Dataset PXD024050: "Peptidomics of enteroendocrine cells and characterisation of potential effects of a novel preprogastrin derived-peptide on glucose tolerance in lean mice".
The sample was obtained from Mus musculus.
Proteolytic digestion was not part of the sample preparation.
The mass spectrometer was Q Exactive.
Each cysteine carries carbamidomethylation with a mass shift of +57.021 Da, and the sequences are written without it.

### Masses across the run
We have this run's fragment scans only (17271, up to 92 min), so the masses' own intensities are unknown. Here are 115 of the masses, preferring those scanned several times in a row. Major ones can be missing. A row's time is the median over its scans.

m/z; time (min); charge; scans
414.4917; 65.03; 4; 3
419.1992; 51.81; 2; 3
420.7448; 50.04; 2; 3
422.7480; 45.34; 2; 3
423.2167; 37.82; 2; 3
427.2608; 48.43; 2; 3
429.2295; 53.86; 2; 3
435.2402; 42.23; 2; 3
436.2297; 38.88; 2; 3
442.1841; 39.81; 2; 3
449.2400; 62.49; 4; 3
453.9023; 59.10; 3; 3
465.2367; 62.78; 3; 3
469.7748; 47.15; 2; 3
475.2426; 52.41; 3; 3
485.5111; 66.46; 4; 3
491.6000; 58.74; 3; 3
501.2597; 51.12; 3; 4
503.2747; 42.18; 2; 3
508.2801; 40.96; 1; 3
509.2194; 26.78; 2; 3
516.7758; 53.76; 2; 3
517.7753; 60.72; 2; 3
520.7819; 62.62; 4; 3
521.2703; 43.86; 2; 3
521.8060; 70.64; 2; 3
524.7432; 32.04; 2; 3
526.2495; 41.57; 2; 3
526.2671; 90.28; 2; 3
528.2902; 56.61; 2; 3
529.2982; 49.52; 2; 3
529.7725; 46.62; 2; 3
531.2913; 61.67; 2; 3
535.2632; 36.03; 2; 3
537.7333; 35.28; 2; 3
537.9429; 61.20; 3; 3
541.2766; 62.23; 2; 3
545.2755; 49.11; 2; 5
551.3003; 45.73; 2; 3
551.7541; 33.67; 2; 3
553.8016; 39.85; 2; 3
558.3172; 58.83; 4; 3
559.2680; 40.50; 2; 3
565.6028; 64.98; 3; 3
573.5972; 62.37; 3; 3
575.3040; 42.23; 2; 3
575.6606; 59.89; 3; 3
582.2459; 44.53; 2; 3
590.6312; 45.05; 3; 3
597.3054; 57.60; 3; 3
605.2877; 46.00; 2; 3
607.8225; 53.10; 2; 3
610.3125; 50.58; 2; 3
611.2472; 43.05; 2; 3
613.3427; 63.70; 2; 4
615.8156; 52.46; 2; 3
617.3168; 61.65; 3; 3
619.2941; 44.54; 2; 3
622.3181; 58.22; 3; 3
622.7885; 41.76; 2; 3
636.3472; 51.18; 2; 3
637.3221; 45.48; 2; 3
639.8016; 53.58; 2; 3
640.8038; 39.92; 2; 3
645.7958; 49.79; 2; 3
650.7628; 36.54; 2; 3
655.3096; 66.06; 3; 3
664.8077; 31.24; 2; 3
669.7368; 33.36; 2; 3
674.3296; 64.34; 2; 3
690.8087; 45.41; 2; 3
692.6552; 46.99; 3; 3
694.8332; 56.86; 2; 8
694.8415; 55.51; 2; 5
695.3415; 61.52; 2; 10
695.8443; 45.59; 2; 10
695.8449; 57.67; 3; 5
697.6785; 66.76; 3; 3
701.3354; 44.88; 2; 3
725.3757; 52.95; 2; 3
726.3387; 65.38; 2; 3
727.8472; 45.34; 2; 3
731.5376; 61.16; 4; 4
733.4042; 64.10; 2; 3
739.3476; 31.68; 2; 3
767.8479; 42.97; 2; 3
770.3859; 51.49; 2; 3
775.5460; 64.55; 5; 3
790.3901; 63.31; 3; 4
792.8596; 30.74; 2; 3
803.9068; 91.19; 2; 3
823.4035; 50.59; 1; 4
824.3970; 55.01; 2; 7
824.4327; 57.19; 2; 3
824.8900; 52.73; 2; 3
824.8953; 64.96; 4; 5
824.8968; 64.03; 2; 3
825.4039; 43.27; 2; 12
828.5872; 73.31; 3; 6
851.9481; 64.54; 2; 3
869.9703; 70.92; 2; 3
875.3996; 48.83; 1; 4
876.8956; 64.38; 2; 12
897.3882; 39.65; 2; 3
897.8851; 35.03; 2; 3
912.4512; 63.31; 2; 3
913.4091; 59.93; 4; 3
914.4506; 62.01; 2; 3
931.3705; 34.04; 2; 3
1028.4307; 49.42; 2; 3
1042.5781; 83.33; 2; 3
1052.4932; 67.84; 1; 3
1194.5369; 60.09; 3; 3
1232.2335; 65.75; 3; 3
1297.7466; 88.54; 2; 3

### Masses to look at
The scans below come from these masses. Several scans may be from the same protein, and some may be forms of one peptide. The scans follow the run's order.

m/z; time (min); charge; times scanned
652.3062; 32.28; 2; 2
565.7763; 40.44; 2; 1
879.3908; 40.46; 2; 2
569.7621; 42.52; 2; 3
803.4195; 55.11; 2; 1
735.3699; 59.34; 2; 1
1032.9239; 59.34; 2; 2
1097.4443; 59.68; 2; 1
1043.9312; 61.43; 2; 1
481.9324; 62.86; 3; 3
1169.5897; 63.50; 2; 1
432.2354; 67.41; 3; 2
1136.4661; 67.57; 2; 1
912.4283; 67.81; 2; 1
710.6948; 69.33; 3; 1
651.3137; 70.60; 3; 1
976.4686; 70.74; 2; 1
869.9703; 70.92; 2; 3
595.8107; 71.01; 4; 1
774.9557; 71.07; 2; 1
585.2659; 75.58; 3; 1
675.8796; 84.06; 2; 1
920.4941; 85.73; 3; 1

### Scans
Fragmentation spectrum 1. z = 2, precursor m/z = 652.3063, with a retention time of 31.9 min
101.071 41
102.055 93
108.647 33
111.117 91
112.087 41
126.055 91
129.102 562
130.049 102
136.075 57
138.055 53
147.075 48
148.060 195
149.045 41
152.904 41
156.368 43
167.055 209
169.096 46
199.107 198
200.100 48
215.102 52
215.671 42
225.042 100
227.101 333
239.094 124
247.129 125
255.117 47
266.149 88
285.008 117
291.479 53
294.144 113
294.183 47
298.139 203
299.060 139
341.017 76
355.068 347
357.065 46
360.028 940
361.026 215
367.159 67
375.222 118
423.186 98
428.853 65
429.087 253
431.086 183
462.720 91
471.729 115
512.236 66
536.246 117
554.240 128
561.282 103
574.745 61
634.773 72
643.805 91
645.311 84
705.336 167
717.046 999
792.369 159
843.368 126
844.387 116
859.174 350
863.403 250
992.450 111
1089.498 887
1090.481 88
Fragment annotation: 148.060: y1+, 247.129: y2+, 375.222: y3+, 561.282: y5+, 705.336: y7+, 792.369: y8+, 863.403: y9+, 992.450: y10+, 1089.498: y11+, 215.102: b2+, 512.236: b5+, 130.049: y1-H2O+, 536.246: y11-H2O++, 294.144: b3-H2O+, 423.186: b4-H2O+, 298.139: internal-PEA, 102.055: imm. E
Leading candidate: [+42.0106]-ATPEASGSGEKVE
How sure: 99%
Alternative assignments: nothing close

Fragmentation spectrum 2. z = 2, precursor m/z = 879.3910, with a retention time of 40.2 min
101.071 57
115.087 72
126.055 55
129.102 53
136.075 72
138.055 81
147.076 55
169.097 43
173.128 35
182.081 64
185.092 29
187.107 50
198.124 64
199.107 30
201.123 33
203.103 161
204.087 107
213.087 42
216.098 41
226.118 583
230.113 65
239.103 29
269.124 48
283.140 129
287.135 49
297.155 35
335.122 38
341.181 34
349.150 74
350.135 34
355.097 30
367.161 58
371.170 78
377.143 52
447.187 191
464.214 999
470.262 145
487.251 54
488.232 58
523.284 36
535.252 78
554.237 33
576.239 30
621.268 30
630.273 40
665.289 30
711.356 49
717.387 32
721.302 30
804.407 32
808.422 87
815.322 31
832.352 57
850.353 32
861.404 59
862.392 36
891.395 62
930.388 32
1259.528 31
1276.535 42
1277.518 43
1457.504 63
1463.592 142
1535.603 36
Fragment annotation: 182.081: y1+, 239.103: y2+, 367.161: y3+, 464.214: y4+, 535.252: y5+, 287.135: b3+, 349.150: y3-H2O+, 350.135: y3-NH3+, 447.187: y4-NH3+, 269.124: b3-H2O+, 832.352: b8-H2O+, 283.140: internal-PQG, 297.155: internal-APQ, 101.071: imm. Q, 136.075: imm. Y
Leading candidate: GQTQNTGYGTQSAPQGY
How sure: 99%
Alternative assignments: nothing close

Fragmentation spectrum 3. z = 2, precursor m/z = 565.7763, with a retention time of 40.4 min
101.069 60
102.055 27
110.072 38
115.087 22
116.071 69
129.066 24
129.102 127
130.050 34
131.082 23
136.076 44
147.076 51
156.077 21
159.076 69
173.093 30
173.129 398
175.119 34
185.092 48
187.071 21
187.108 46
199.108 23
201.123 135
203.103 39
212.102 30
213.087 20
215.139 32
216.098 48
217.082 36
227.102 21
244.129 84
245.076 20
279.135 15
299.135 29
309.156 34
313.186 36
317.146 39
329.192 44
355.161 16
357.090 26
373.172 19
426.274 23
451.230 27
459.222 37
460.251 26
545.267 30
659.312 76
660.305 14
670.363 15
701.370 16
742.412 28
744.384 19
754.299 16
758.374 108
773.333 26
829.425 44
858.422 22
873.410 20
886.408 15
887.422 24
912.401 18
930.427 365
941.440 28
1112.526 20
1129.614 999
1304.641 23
Fragment annotation: 173.093: y2+, 329.192: y3+, 545.267: y5+, 659.312: y6+, 758.374: y7+, 873.410: y8+, 930.427: y9+, 201.123: b2+, 373.172: b4+, 912.401: y9-H2O+, 355.161: b4-H2O+, 941.440: b9-NH3+, 173.129: a2+
Leading candidate: TVGDVNTDRPG
How sure: 99%
Alternative assignments: nothing close

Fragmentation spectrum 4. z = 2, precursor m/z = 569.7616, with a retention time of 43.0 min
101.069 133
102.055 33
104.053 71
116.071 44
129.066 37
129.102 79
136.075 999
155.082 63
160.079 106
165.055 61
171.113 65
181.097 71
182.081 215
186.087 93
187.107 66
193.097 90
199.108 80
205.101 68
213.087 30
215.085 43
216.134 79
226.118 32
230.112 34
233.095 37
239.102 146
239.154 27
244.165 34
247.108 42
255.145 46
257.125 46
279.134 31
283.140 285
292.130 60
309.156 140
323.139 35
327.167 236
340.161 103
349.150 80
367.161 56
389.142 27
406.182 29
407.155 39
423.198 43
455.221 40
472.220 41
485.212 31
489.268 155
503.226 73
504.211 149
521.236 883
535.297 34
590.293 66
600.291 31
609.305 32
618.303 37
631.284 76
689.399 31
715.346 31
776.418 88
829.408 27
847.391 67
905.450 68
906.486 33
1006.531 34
Fragment annotation: 182.081: y1+, 239.102: y2+, 367.161: y3+, 521.236: y5+, 847.391: y8+, 129.066: b2+, 292.130: b3+, 715.346: b7+, 349.150: y3-H2O+, 407.155: y4-NH3+, 504.211: y5-NH3+, 472.220: b5-H2O+, 101.069: a2+, 155.082: internal-PG, 171.113: internal-PT-CO, 181.097: internal-PT-H2O, 186.087: internal-GQ, 199.108: internal-PT, 226.118: internal-QP, 230.112: internal-TQ, 283.140: internal-QPG, 309.156: internal-PTQ-H2O, 327.167: internal-PTQ, 340.161: internal-PGQG, 136.075: imm. Y
Leading candidate: GAYPTQPGQGY
How sure: 98%
Alternative assignments: nothing close

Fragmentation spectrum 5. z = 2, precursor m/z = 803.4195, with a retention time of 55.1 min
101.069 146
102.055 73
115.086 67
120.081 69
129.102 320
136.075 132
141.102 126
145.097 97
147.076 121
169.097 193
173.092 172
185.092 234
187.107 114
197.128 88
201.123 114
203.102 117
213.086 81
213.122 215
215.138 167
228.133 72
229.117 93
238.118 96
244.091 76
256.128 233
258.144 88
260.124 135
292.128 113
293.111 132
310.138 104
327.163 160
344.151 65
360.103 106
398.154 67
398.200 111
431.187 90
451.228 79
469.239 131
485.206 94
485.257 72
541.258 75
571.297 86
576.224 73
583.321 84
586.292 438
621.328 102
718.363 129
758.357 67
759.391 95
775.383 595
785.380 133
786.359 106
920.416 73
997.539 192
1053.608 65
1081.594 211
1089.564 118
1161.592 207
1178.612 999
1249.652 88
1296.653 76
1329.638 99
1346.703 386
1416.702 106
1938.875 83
Fragment annotation: 310.138: y2+, 1178.612: y10+, 1249.652: y11+, 1346.703: y12+, 173.092: b2+, 260.124: b3+, 1081.594: b11+, 292.128: y2-H2O+, 293.111: y2-NH3+, 1161.592: y10-NH3+, 1416.702: y13-NH3+, 145.097: a2+, 1053.608: a11+, 238.118: internal-ASP-H2O, 256.128: internal-ASP, 327.163: internal-ASPA, 136.075: imm. Y
Leading candidate: TASPAPSTRVITNQY
How sure: 90%
Alternative assignments: nothing close

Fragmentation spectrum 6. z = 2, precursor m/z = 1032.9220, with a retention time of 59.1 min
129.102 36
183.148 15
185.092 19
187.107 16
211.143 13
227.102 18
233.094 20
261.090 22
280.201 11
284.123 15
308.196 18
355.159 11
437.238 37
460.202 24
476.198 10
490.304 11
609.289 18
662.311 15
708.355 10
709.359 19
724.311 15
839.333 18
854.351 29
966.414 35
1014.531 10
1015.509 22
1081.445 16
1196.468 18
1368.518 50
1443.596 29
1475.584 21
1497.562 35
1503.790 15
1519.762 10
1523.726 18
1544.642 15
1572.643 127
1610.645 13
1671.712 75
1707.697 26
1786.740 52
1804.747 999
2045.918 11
Fragment annotation: 966.414: y8+, 1081.445: y9+, 1196.468: y10+, 1368.518: y12+, 1497.562: y13+, 1610.645: y14+, 1707.697: y15+, 854.351: y15++, 1804.747: y16+, 261.090: b2+, 1443.596: b13+, 1786.740: y16-H2O+, 233.094: a2+, 183.148: internal-PL-CO, 211.143: internal-PL, 308.196: internal-PPL, 437.238: internal-PPLE, 609.289: internal-PPLEGD
Leading candidate: EMPPLEGDDDTSRMEEVD
How sure: 99%
Alternative assignments: nothing close

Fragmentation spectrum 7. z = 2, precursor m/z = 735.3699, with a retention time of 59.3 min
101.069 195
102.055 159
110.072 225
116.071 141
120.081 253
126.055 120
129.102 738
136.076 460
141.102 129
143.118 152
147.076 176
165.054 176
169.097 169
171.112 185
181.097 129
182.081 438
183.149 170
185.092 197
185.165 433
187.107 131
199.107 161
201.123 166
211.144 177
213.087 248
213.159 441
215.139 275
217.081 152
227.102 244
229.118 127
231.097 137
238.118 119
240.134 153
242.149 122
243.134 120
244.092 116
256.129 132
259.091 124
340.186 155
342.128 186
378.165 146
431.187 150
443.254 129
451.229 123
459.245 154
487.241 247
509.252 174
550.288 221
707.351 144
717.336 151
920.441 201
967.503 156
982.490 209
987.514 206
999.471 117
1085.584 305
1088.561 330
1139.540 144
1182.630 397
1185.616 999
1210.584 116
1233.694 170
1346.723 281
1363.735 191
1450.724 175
Fragment annotation: 182.081: y1+, 550.288: y5+, 213.159: b2+, 920.441: b8+, 999.471: b9-H2O+, 185.165: a2+, 136.076: imm. Y
Leading candidate: VITNQYNSPTGLY
How sure: 90%
Alternative assignments: nothing close

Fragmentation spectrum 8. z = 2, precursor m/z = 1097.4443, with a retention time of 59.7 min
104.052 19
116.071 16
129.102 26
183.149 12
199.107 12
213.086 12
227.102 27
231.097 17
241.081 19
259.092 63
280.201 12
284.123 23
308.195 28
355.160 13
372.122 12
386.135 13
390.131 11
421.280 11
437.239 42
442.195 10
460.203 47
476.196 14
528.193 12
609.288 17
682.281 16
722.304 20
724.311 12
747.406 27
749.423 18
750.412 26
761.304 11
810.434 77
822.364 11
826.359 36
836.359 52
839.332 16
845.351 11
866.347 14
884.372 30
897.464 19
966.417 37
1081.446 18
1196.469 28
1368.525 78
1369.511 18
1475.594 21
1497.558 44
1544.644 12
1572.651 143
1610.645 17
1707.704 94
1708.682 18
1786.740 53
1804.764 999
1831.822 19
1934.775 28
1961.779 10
Compared with scan 6, the neutral mass is about 129.04 Da heavier. Recurring here: that scan's y8+, y9+, y10+, y12+, y13+, y14+, y15+ and y16+. Moved by the same mass: scan 6's b2+ to 390.131 (b3+ here), b13+ to 1572.651 (b14+ here).
Fragment annotation: 966.417: y8+, 1081.446: y9+, 1196.469: y10+, 1368.525: y12+, 1497.558: y13+, 1610.645: y14+, 1707.704: y15+, 1804.764: y16+, 259.092: b2+, 390.131: b3+, 826.359: b7+, 1572.651: b14+, 1961.779: b17+, 761.304: y6-NH3+, 845.351: y15-H2O++, 1786.740: y16-H2O+, 241.081: b2-H2O+, 372.122: b3-H2O+, 231.097: a2+, 1544.644: a14+, 308.195: internal-PPL, 437.239: internal-PPLE, 609.288: internal-PPLEGD, 104.052: imm. M
Leading candidate: EEMPPLEGDDDTSRMEEVD
How sure: 99%
Alternative assignments: nothing close

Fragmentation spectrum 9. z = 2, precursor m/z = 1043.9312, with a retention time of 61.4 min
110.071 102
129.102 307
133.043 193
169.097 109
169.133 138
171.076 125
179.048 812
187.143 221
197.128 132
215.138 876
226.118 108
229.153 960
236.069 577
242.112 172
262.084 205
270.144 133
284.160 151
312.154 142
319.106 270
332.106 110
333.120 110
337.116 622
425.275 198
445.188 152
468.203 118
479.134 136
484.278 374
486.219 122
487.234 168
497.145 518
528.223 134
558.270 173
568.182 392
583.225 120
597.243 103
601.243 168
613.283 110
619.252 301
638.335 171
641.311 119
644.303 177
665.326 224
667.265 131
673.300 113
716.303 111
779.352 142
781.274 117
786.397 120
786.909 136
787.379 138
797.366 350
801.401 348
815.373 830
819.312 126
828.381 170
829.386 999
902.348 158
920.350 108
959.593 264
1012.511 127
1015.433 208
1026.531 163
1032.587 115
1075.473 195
Fragment annotation: 179.048: y1+, 236.069: y2+, 337.116: y3+, 497.145: y4+, 568.182: y5+, 215.138: b2+, 319.106: y3-H2O+, 479.134: y4-H2O+, 197.128: b2-H2O+, 613.283: b6-H2O+, 902.348: b8-H2O+, 1015.433: b9-H2O+, 187.143: a2+, 333.120: internal-ACT, 445.188: internal-NVAC, 487.234: internal-CINV, 133.043: imm. C(cam)
Leading candidate: TIATDECELCINVACTGC
How sure: 90%
Alternative assignments: nothing close

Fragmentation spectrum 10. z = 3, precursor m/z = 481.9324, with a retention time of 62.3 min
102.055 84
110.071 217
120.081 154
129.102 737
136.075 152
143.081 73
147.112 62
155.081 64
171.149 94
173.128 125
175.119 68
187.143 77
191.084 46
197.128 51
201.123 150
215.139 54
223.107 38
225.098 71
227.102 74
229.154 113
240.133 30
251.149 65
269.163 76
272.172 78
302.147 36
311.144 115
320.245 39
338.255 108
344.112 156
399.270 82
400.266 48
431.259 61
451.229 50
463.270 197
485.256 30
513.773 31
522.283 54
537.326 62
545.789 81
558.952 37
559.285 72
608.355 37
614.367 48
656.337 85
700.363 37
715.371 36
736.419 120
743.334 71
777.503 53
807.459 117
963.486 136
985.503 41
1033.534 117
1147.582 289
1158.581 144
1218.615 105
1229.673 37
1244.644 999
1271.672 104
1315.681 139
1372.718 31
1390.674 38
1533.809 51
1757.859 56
Fragment annotation: 175.119: y1+, 272.172: y2+, 400.266: y3+, 537.326: y4+, 269.163: y4++, 608.355: y5+, 736.419: y7+, 807.459: y8+, 1033.534: y10+, 545.789: y11++, 1147.582: y12+, 1244.644: y13+, 1315.681: y14+, 102.055: imm. E, 110.071: imm. H
Leading candidate: KAPGGPEAGAAHKPR
How sure: 99%
Alternative assignments: nothing close

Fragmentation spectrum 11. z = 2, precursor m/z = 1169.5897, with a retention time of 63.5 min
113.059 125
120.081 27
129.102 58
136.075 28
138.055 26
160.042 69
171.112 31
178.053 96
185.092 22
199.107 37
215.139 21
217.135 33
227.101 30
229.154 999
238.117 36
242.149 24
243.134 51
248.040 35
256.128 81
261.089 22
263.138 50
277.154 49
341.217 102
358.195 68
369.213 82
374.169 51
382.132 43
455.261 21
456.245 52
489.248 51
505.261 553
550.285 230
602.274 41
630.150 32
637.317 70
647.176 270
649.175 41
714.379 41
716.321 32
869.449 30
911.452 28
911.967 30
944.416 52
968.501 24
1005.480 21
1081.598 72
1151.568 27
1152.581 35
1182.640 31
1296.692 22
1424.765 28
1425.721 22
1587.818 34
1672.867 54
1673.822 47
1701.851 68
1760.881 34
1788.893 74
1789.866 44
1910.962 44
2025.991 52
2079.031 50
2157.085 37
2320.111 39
Against scan 5, the neutral mass is about 732.34 Da heavier. Recurring here: that scan's b11+. Moved by the same mass: that scan's y10+ to 1910.962 (y17+ here), y12+ to 2079.031 (y19+ here).
Fragment annotation: 550.285: y5+, 637.317: y6+, 1910.962: y17+, 2079.031: y19+, 869.449: b9+, 968.501: b10+, 1081.598: b11+, 1182.640: b12+, 1296.692: b13+, 1424.765: b14+, 1587.818: b15+, 1701.851: b16+, 1788.893: b17+, 2157.085: b21+, 277.154: y2-H2O+, 2025.991: b20-H2O+, 1760.881: a17+, 136.075: imm. Y
Leading candidate: TASPAPSTRVITNQYNSPTGLY
How sure: 99%
Alternative assignments: nothing close

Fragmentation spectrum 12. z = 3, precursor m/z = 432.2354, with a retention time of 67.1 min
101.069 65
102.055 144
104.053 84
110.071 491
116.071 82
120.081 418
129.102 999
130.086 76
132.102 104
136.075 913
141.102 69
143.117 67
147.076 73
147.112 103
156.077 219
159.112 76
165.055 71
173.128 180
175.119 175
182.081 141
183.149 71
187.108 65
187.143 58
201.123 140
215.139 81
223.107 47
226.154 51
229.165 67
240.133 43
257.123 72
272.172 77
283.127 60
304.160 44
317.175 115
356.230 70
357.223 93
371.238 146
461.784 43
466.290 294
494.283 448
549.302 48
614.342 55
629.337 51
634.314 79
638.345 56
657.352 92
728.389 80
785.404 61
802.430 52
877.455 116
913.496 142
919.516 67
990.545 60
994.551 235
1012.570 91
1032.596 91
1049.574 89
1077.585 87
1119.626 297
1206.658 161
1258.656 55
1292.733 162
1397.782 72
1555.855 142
Fragment annotation: 182.081: y1+, 283.127: y2+, 638.345: y6+, 357.223: b3+, 494.283: b4+, 657.352: b5+, 728.389: b6+, 785.404: b7+, 913.496: b8+, 1012.570: b9+, 549.302: y5-H2O+, 994.551: b9-H2O+, 466.290: a4+, 356.230: internal-AGKV, 110.071: imm. H, 136.075: imm. Y
Leading candidate: RISHYAGKVTY
How sure: 99%
Alternative assignments: nothing close

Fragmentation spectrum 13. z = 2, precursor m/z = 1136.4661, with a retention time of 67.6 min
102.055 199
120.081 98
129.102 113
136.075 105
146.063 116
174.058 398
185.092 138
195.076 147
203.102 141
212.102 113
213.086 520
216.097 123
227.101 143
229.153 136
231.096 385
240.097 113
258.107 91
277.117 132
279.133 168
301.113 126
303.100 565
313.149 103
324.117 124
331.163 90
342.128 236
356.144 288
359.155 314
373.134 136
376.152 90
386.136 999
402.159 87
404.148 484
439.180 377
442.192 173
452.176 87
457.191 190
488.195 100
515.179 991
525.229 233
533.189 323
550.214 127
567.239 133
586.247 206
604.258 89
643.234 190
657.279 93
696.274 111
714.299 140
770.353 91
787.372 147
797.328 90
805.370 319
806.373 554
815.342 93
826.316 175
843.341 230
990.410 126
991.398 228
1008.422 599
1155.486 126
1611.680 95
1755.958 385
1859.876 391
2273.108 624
Fragment annotation: 567.239: y5+, 696.274: y6+, 797.328: y7+, 1008.422: y9+, 1155.486: y10+, 1611.680: y14+, 174.058: b1+, 303.100: b2+, 404.148: b3+, 533.189: b4+, 277.117: y2-H2O+, 550.214: y5-NH3+, 990.410: y9-H2O+, 991.398: y9-NH3+, 386.136: b3-H2O+, 515.179: b4-H2O+, 643.234: b5-H2O+, 146.063: a1+, 376.152: a3+, 203.102: internal-ET-CO, 212.102: internal-PN, 213.086: internal-ET-H2O, 216.097: internal-NT, 227.101: internal-PE, 231.096: internal-ET, 240.097: internal-EQ-H2O, 258.107: internal-EQ, 301.113: internal-NGE, 313.149: internal-PNT, 356.144: internal-PEE, 359.155: internal-TEQ, 402.159: internal-ETNG, 442.192: internal-PNTE, 457.191: internal-PEET, 488.195: internal-ETEQ, 604.258: internal-PEETF, 657.279: internal-PNTETN, 102.055: imm. E, 120.081: imm. F
Leading candidate: [+42.0106]-METEQPEETFPNTETNGEF
How sure: 99%
Alternative assignments: nothing close

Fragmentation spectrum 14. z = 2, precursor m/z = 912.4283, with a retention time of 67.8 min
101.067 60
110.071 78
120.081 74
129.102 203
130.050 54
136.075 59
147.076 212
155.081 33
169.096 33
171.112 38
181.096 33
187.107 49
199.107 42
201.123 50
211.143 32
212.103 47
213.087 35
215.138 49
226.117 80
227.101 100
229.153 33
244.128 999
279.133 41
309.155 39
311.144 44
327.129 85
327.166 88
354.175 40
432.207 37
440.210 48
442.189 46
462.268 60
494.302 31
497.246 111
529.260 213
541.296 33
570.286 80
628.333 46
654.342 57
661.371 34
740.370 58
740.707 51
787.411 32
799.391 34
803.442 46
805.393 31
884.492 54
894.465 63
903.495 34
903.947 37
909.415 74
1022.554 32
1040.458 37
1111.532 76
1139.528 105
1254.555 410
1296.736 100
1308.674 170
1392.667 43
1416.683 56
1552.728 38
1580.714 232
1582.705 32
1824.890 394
Fragment annotation: 147.076: y1+, 244.128: y2+, 570.286: y5+, 497.246: b4+, 909.415: b7+, 1040.458: b8+, 1139.528: b9+, 1254.555: b10+, 1580.714: b13+, 130.050: y1-NH3+, 226.117: y2-H2O+, 227.101: y2-NH3+, 354.175: y3-H2O+, 1111.532: a9+, 171.112: internal-PT-CO, 181.096: internal-PT-H2O, 199.107: internal-PT, 212.103: internal-NP, 213.087: internal-DP, 309.155: internal-PTQ-H2O, 327.166: internal-PTQ, 442.189: internal-DPTQ
Leading candidate: RNPEPWEMVDPTQPQ
How sure: 90%
Alternative assignments: nothing close

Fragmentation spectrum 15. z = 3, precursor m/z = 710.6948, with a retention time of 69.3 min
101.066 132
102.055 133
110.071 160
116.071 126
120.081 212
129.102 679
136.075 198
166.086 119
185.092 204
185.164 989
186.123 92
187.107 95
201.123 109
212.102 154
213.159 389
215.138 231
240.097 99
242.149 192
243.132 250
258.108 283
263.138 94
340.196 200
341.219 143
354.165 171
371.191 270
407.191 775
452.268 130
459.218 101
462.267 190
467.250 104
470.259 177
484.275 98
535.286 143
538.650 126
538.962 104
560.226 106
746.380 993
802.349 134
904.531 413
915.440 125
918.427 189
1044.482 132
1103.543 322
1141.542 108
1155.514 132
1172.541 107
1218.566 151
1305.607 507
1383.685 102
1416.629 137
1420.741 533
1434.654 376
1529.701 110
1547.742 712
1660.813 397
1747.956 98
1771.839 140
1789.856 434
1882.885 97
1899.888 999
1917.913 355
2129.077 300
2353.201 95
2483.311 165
Fragment annotation: 166.086: y1+, 407.191: y4+, 535.286: y5+, 746.380: y7+, 918.427: y9+, 1103.543: y11+, 1218.566: y12+, 1305.607: y13+, 1434.654: y14+, 1547.742: y15+, 1660.813: y16+, 1789.856: y17+, 1917.913: y18+, 213.159: b2+, 341.219: b3+, 470.259: b4+, 1416.629: y14-H2O+, 1771.839: y17-H2O+, 1899.888: y18-H2O+, 185.164: a2+, 185.092: internal-PS, 186.123: internal-GK, 212.102: internal-PN, 215.138: internal-EI-CO, 240.097: internal-QE-H2O, 242.149: internal-LQ, 243.132: internal-EI, 258.108: internal-QE, 340.196: internal-PNK, 371.191: internal-LQE, 484.275: internal-LQEI, 102.055: imm. E, 120.081: imm. F
Leading candidate: VLQEILESDGKGDPNKPSGF
How sure: 99%
Alternative assignments: nothing close

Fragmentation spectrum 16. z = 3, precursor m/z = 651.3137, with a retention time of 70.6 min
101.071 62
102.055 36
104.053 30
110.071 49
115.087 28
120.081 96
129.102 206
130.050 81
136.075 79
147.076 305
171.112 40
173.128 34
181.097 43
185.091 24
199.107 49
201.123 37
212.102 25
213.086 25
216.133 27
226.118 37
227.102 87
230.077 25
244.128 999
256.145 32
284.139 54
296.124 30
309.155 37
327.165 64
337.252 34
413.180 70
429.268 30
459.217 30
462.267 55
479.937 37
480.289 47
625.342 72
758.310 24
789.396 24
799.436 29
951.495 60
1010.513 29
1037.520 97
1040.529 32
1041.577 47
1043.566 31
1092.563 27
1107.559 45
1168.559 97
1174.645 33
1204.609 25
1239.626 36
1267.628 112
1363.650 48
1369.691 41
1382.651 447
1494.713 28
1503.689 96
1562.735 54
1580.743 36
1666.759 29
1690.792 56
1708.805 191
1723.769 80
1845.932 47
Against scan 14, this peptide measures about 128.08 Da heavier. Shared peaks include scan 14's y1+ and y2+. Moved by the same mass: scan 14's b8+ to 1168.559 (b9+ here), b9+ to 1267.628 (b10+ here), b10+ to 1382.651 (b11+ here), b13+ to 1708.805 (b14+ here).
Fragment annotation: 147.076: y1+, 244.128: y2+, 625.342: b5+, 1037.520: b8+, 1168.559: b9+, 1267.628: b10+, 1382.651: b11+, 1580.743: b13+, 1708.805: b14+, 130.050: y1-NH3+, 226.118: y2-H2O+, 227.102: y2-NH3+, 1562.735: b13-H2O+, 1690.792: b14-H2O+, 1239.626: a10+, 171.112: internal-PT-CO, 181.097: internal-PT-H2O, 185.091: internal-DP-CO, 199.107: internal-PT, 212.102: internal-NP, 213.086: internal-DP, 256.145: internal-PW-CO, 284.139: internal-PW, 309.155: internal-PTQ-H2O, 327.165: internal-PTQ, 413.180: internal-EPW, 101.071: imm. Q, 102.055: imm. E, 104.053: imm. M
Leading candidate: KRNPEPWEMVDPTQPQ
How sure: 99%
Alternative assignments: nothing close

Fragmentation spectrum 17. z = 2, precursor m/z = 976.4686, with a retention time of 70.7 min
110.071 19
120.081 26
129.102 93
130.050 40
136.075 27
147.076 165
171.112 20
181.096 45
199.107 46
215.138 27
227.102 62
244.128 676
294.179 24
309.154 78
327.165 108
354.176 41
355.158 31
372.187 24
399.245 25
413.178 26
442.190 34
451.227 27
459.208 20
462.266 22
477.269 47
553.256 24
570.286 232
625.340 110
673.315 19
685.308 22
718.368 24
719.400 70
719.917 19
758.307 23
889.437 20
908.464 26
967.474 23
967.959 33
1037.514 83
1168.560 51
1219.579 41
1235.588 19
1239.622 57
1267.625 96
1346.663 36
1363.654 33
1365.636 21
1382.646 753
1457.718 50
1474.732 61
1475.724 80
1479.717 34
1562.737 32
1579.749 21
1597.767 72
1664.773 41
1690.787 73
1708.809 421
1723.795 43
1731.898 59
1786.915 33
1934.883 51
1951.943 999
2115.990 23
The same neutral mass as scan 16, in a different charge state and at about the same time. The peaks in common include scan 16's b5+, b8+, b9+, b10+, b11+, b14+, y1+ and y2+.
Fragment annotation: 147.076: y1+, 244.128: y2+, 372.187: y3+, 570.286: y5+, 685.308: y6+, 399.245: b3+, 625.340: b5+, 908.464: b7+, 1037.514: b8+, 1168.560: b9+, 1267.625: b10+, 1382.646: b11+, 1708.809: b14+, 130.050: y1-NH3+, 227.102: y2-NH3+, 354.176: y3-H2O+, 355.158: y3-NH3+, 553.256: y5-NH3+, 1562.737: b13-H2O+, 1690.787: b14-H2O+, 1239.622: a10+, 967.959: parent-NH3++, 171.112: internal-PT-CO, 181.096: internal-PT-H2O, 199.107: internal-PT, 309.154: internal-PTQ-H2O, 327.165: internal-PTQ, 413.178: internal-EPW, 442.190: internal-DPTQ
Leading candidate: KRNPEPWEMVDPTQPQ
How sure: 99%
Alternative assignments: nothing close

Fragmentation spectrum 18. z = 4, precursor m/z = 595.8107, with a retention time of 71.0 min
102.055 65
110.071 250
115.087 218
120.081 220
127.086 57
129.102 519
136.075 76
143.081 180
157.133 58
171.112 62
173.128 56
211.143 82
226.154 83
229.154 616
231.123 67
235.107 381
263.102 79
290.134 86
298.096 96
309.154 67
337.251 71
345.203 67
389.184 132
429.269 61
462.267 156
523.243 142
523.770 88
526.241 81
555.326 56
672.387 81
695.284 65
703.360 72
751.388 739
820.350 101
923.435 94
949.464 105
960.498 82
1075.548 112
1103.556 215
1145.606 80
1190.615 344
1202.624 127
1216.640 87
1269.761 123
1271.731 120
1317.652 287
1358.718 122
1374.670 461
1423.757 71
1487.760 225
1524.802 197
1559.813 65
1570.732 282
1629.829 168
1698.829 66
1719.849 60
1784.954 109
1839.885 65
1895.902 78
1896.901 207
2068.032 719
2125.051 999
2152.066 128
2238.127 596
Fragment annotation: 229.154: y2+, 389.184: y3+, 526.241: y4+, 751.388: y6+, 923.435: y8+, 1570.732: y15+, 1698.829: y16+, 2068.032: y20+, 2125.051: y21+, 2238.127: y22+, 143.081: b2+, 1358.718: b15+, 1629.829: b18+, 2152.066: b22+, 211.143: y2-H2O+, 115.087: a2+, 1190.615: parent++, 171.112: internal-LG, 226.154: internal-KP, 298.096: internal-HC, 523.243: internal-PKHC, 102.055: imm. E, 110.071: imm. H
Leading candidate: AALGPGSKKPEGAGHVGDPKHCPL
How sure: 90%
Alternative assignments: nothing close

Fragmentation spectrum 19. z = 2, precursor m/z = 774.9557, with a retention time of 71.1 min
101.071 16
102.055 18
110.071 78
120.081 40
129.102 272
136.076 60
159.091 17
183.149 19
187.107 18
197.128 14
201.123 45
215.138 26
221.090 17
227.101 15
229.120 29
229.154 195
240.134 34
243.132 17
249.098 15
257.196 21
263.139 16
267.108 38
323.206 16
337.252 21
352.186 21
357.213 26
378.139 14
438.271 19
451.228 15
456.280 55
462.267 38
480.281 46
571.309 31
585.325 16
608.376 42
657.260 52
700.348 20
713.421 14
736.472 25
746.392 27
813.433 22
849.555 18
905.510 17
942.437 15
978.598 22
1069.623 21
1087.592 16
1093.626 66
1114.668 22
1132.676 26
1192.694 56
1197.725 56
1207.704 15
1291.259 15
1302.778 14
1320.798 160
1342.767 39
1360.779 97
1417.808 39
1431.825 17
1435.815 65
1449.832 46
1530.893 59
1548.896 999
Fragment annotation: 352.186: y3+, 480.281: y4+, 608.376: y5+, 736.472: y6+, 849.555: y7+, 978.598: y8+, 1093.626: y9+, 1192.694: y10+, 1320.798: y11+, 1449.832: y12+, 229.120: b2+, 357.213: b3+, 456.280: b4+, 571.309: b5+, 700.348: b6+, 813.433: b7+, 1069.623: b9+, 1197.725: b10+, 1360.779: b11+, 1417.808: b12+, 1302.778: y11-H2O+, 1431.825: y12-H2O+, 438.271: b4-H2O+, 462.267: b8-H2O++, 1342.767: b11-H2O+, 201.123: a2+, 1548.896: parent+, 102.055: imm. E, 136.076: imm. Y
Leading candidate: VEKVDELKKKYGI
How sure: 99%
Alternative assignments: nothing close

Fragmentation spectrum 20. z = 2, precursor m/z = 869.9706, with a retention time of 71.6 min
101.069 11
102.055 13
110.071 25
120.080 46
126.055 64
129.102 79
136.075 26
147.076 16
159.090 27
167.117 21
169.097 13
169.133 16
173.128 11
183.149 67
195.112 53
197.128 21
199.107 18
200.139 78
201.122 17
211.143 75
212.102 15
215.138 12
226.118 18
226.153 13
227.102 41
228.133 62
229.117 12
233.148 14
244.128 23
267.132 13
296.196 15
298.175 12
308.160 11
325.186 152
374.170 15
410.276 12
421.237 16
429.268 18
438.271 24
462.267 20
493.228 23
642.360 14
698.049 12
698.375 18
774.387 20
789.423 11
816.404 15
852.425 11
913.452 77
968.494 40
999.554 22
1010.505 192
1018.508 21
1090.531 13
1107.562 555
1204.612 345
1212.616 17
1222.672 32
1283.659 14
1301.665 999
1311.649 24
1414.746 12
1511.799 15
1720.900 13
Fragment annotation: 816.404: y8+, 913.452: y9+, 1010.505: y10+, 1107.562: y11+, 1204.612: y12+, 1301.665: y13+, 1414.746: y14+, 1511.799: y15+, 228.133: b2+, 325.186: b3+, 438.271: b4+, 1090.531: y11-NH3+, 1283.659: y13-H2O+, 308.160: b3-NH3+, 200.139: a2+, 410.276: a4+, 167.117: internal-PP-CO, 183.149: internal-LP-CO, 195.112: internal-PP, 201.122: internal-DL-CO, 211.143: internal-LP, 229.117: internal-DL
Leading candidate: NLPLPPPPPPRGGDLMA
How sure: 99%
Alternative assignments: nothing close

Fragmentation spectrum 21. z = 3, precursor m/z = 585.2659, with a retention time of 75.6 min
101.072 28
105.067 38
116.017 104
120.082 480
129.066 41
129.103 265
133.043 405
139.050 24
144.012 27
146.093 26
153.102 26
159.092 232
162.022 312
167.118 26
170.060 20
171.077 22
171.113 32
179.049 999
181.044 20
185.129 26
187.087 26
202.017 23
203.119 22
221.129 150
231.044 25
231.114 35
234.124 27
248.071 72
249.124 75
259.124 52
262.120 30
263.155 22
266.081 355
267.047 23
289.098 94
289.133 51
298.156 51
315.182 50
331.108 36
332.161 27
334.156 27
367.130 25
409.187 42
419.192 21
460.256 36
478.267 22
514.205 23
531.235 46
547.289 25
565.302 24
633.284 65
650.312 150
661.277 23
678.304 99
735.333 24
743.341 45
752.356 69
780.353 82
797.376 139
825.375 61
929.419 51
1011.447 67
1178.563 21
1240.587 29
Fragment annotation: 179.049: y1+, 266.081: y2+, 367.130: y3+, 743.341: y6+, 929.419: y7+, 129.066: b2+, 289.098: b3+, 531.235: b5+, 678.304: b6+, 825.375: b7+, 1011.447: b8+, 1240.587: b10+, 248.071: y2-H2O+, 661.277: b6-NH3+, 101.072: a2+, 650.312: a6+, 797.376: a7+, 221.129: internal-TF-CO, 231.114: internal-TF-H2O, 234.124: internal-NF-CO, 249.124: internal-TF, 262.120: internal-NF, 289.133: internal-CK, 315.182: internal-WK, 334.156: internal-FW, 409.187: internal-NFF, 478.267: internal-KTFT, 120.082: imm. F, 133.043: imm. C(cam), 159.092: imm. W
Leading candidate: AGCKNFFWKTFTSC
How sure: 99%
Alternative assignments: nothing close

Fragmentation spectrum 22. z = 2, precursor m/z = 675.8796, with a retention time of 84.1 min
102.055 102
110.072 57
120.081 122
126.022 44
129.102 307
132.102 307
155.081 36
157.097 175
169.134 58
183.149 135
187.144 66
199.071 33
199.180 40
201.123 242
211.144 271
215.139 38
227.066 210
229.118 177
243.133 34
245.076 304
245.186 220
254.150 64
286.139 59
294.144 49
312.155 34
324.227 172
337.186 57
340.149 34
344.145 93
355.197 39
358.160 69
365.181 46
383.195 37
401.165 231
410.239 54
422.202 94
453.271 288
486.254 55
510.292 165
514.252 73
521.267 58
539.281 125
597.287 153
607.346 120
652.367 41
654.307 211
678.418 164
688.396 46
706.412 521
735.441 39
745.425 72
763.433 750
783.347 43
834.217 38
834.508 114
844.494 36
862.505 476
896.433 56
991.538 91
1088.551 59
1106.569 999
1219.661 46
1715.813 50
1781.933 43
Fragment annotation: 132.102: y1+, 245.186: y2+, 211.144: b2+, 324.227: b3+, 453.271: b4+, 510.292: b5+, 607.346: b6+, 706.412: b7+, 763.433: b8+, 862.505: b9+, 991.538: b10+, 1106.569: b11+, 1219.661: b12+, 688.396: b7-H2O+, 745.425: b8-H2O+, 844.494: b9-H2O+, 1088.551: b11-H2O+, 183.149: a2+, 678.418: a7+, 735.441: a8+, 834.508: a9+, 129.102: internal-VG-CO, 155.081: internal-GP, 157.097: internal-VG, 201.123: internal-VE-CO, 215.139: internal-LE-CO, 227.066: internal-ED-H2O, 229.118: internal-VE, 243.133: internal-LE, 245.076: internal-ED, 254.150: internal-GPV, 286.139: internal-GVE, 340.149: internal-EDL-H2O, 344.145: internal-VED, 358.160: internal-EDL, 401.165: internal-GVED, 597.287: internal-PVGVED, 102.055: imm. E
Leading candidate: PLLEGPVGVEDLI
How sure: 99%
Alternative assignments: nothing close

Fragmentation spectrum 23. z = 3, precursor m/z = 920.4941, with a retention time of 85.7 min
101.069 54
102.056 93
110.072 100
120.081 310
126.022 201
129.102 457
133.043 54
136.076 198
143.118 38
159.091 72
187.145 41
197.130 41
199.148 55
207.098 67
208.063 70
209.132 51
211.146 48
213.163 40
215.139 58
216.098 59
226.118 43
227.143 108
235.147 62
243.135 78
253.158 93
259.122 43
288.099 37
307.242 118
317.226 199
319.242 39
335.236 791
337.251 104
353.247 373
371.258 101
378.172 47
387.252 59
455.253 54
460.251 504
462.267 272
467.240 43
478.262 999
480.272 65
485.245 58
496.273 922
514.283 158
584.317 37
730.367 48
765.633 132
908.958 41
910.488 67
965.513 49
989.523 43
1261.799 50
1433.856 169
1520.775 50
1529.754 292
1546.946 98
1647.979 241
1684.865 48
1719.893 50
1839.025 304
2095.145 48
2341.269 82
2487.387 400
Fragment annotation: none
Leading candidate: unknown

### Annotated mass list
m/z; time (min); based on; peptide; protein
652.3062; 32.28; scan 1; [+42.0106]-ATPEASGSGEKVE; Cyb5b
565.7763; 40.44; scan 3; TVGDVNTDRPG; Dbi
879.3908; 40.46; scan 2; GQTQNTGYGTQSAPQGY; Fus
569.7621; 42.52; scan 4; GAYPTQPGQGY; Fus
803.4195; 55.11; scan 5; TASPAPSTRVITNQY; Pdlim1
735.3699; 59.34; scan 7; VITNQYNSPTGLY; Pdlim1
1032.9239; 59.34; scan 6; EMPPLEGDDDTSRMEEVD; Hsp90aa1
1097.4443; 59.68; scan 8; EEMPPLEGDDDTSRMEEVD; Hsp90aa1
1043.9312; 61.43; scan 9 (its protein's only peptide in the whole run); TIATDECELCINVACTGC; Guca2b (rests on one peptide)
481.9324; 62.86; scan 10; KAPGGPEAGAAHKPR; RIKEN cDNA 2200002D01 gene (Q9D809)
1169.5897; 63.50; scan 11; TASPAPSTRVITNQYNSPTGLY; Pdlim1
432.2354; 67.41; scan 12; RISHYAGKVTY; Myo1a
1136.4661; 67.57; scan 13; [+42.0106]-METEQPEETFPNTETNGEF; Hnrnpk
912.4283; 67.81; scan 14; RNPEPWEMVDPTQPQ; Nmes1
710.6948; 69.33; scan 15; VLQEILESDGKGDPNKPSGF; Pdlim1
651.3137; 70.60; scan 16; KRNPEPWEMVDPTQPQ; Nmes1
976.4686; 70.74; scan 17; KRNPEPWEMVDPTQPQ; Nmes1
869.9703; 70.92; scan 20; NLPLPPPPPPRGGDLMA; Hnrnpk
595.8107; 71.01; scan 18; AALGPGSKKPEGAGHVGDPKHCPL; RIKEN cDNA 2200002D01 gene (Q9D809)
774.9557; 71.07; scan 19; VEKVDELKKKYGI; Dbi
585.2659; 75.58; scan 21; AGCKNFFWKTFTSC; Sst
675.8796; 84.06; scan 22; PLLEGPVGVEDLI; Myo1a
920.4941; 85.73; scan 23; unassigned; -

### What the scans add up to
- Scans 2 and 4: 2 peptides of RNA-binding protein FUS (Fus, P56959). These scans cover residues 15-25 and 60-76 of its 518 residues.
- Scans 3 and 19: 2 peptides of Acyl-CoA-binding protein (Dbi, P31786). These scans cover residues 36-46 and 75-87 of its 87 residues.
- Scans 5, 7, 11 and 15: 4 peptides of PDZ and LIM domain protein 1 (Pdlim1, O70400). These scans cover residues 128-149 and 216-235 of its 327 residues.
- Scans 6 and 8: 2 peptides of Heat shock protein HSP 90-alpha (Hsp90aa1, P07901). These scans cover residues 715-733 of its 733 residues.
- Scans 10 and 18: 2 peptides of RIKEN cDNA 2200002D01 gene (2200002D01Rik, Q9D809). These scans cover residues 7-45 of its 114 residues.
- Scans 12 and 22: 2 peptides of Unconventional myosin-Ia (Myo1a, O88329). These scans cover residues 2-14 and 504-514 of its 1043 residues.
- Scans 13 and 20: 2 peptides of Heterogeneous nuclear ribonucleoprotein K (Hnrnpk, P61979). These scans cover residues 1-19 and 306-322 of its 463 residues.
- Scans 14, 16 and 17: 2 peptides of Normal mucosa of esophagus-specific gene 1 protein (Nmes1, Q810Q5). These scans cover residues 45-60 of its 83 residues.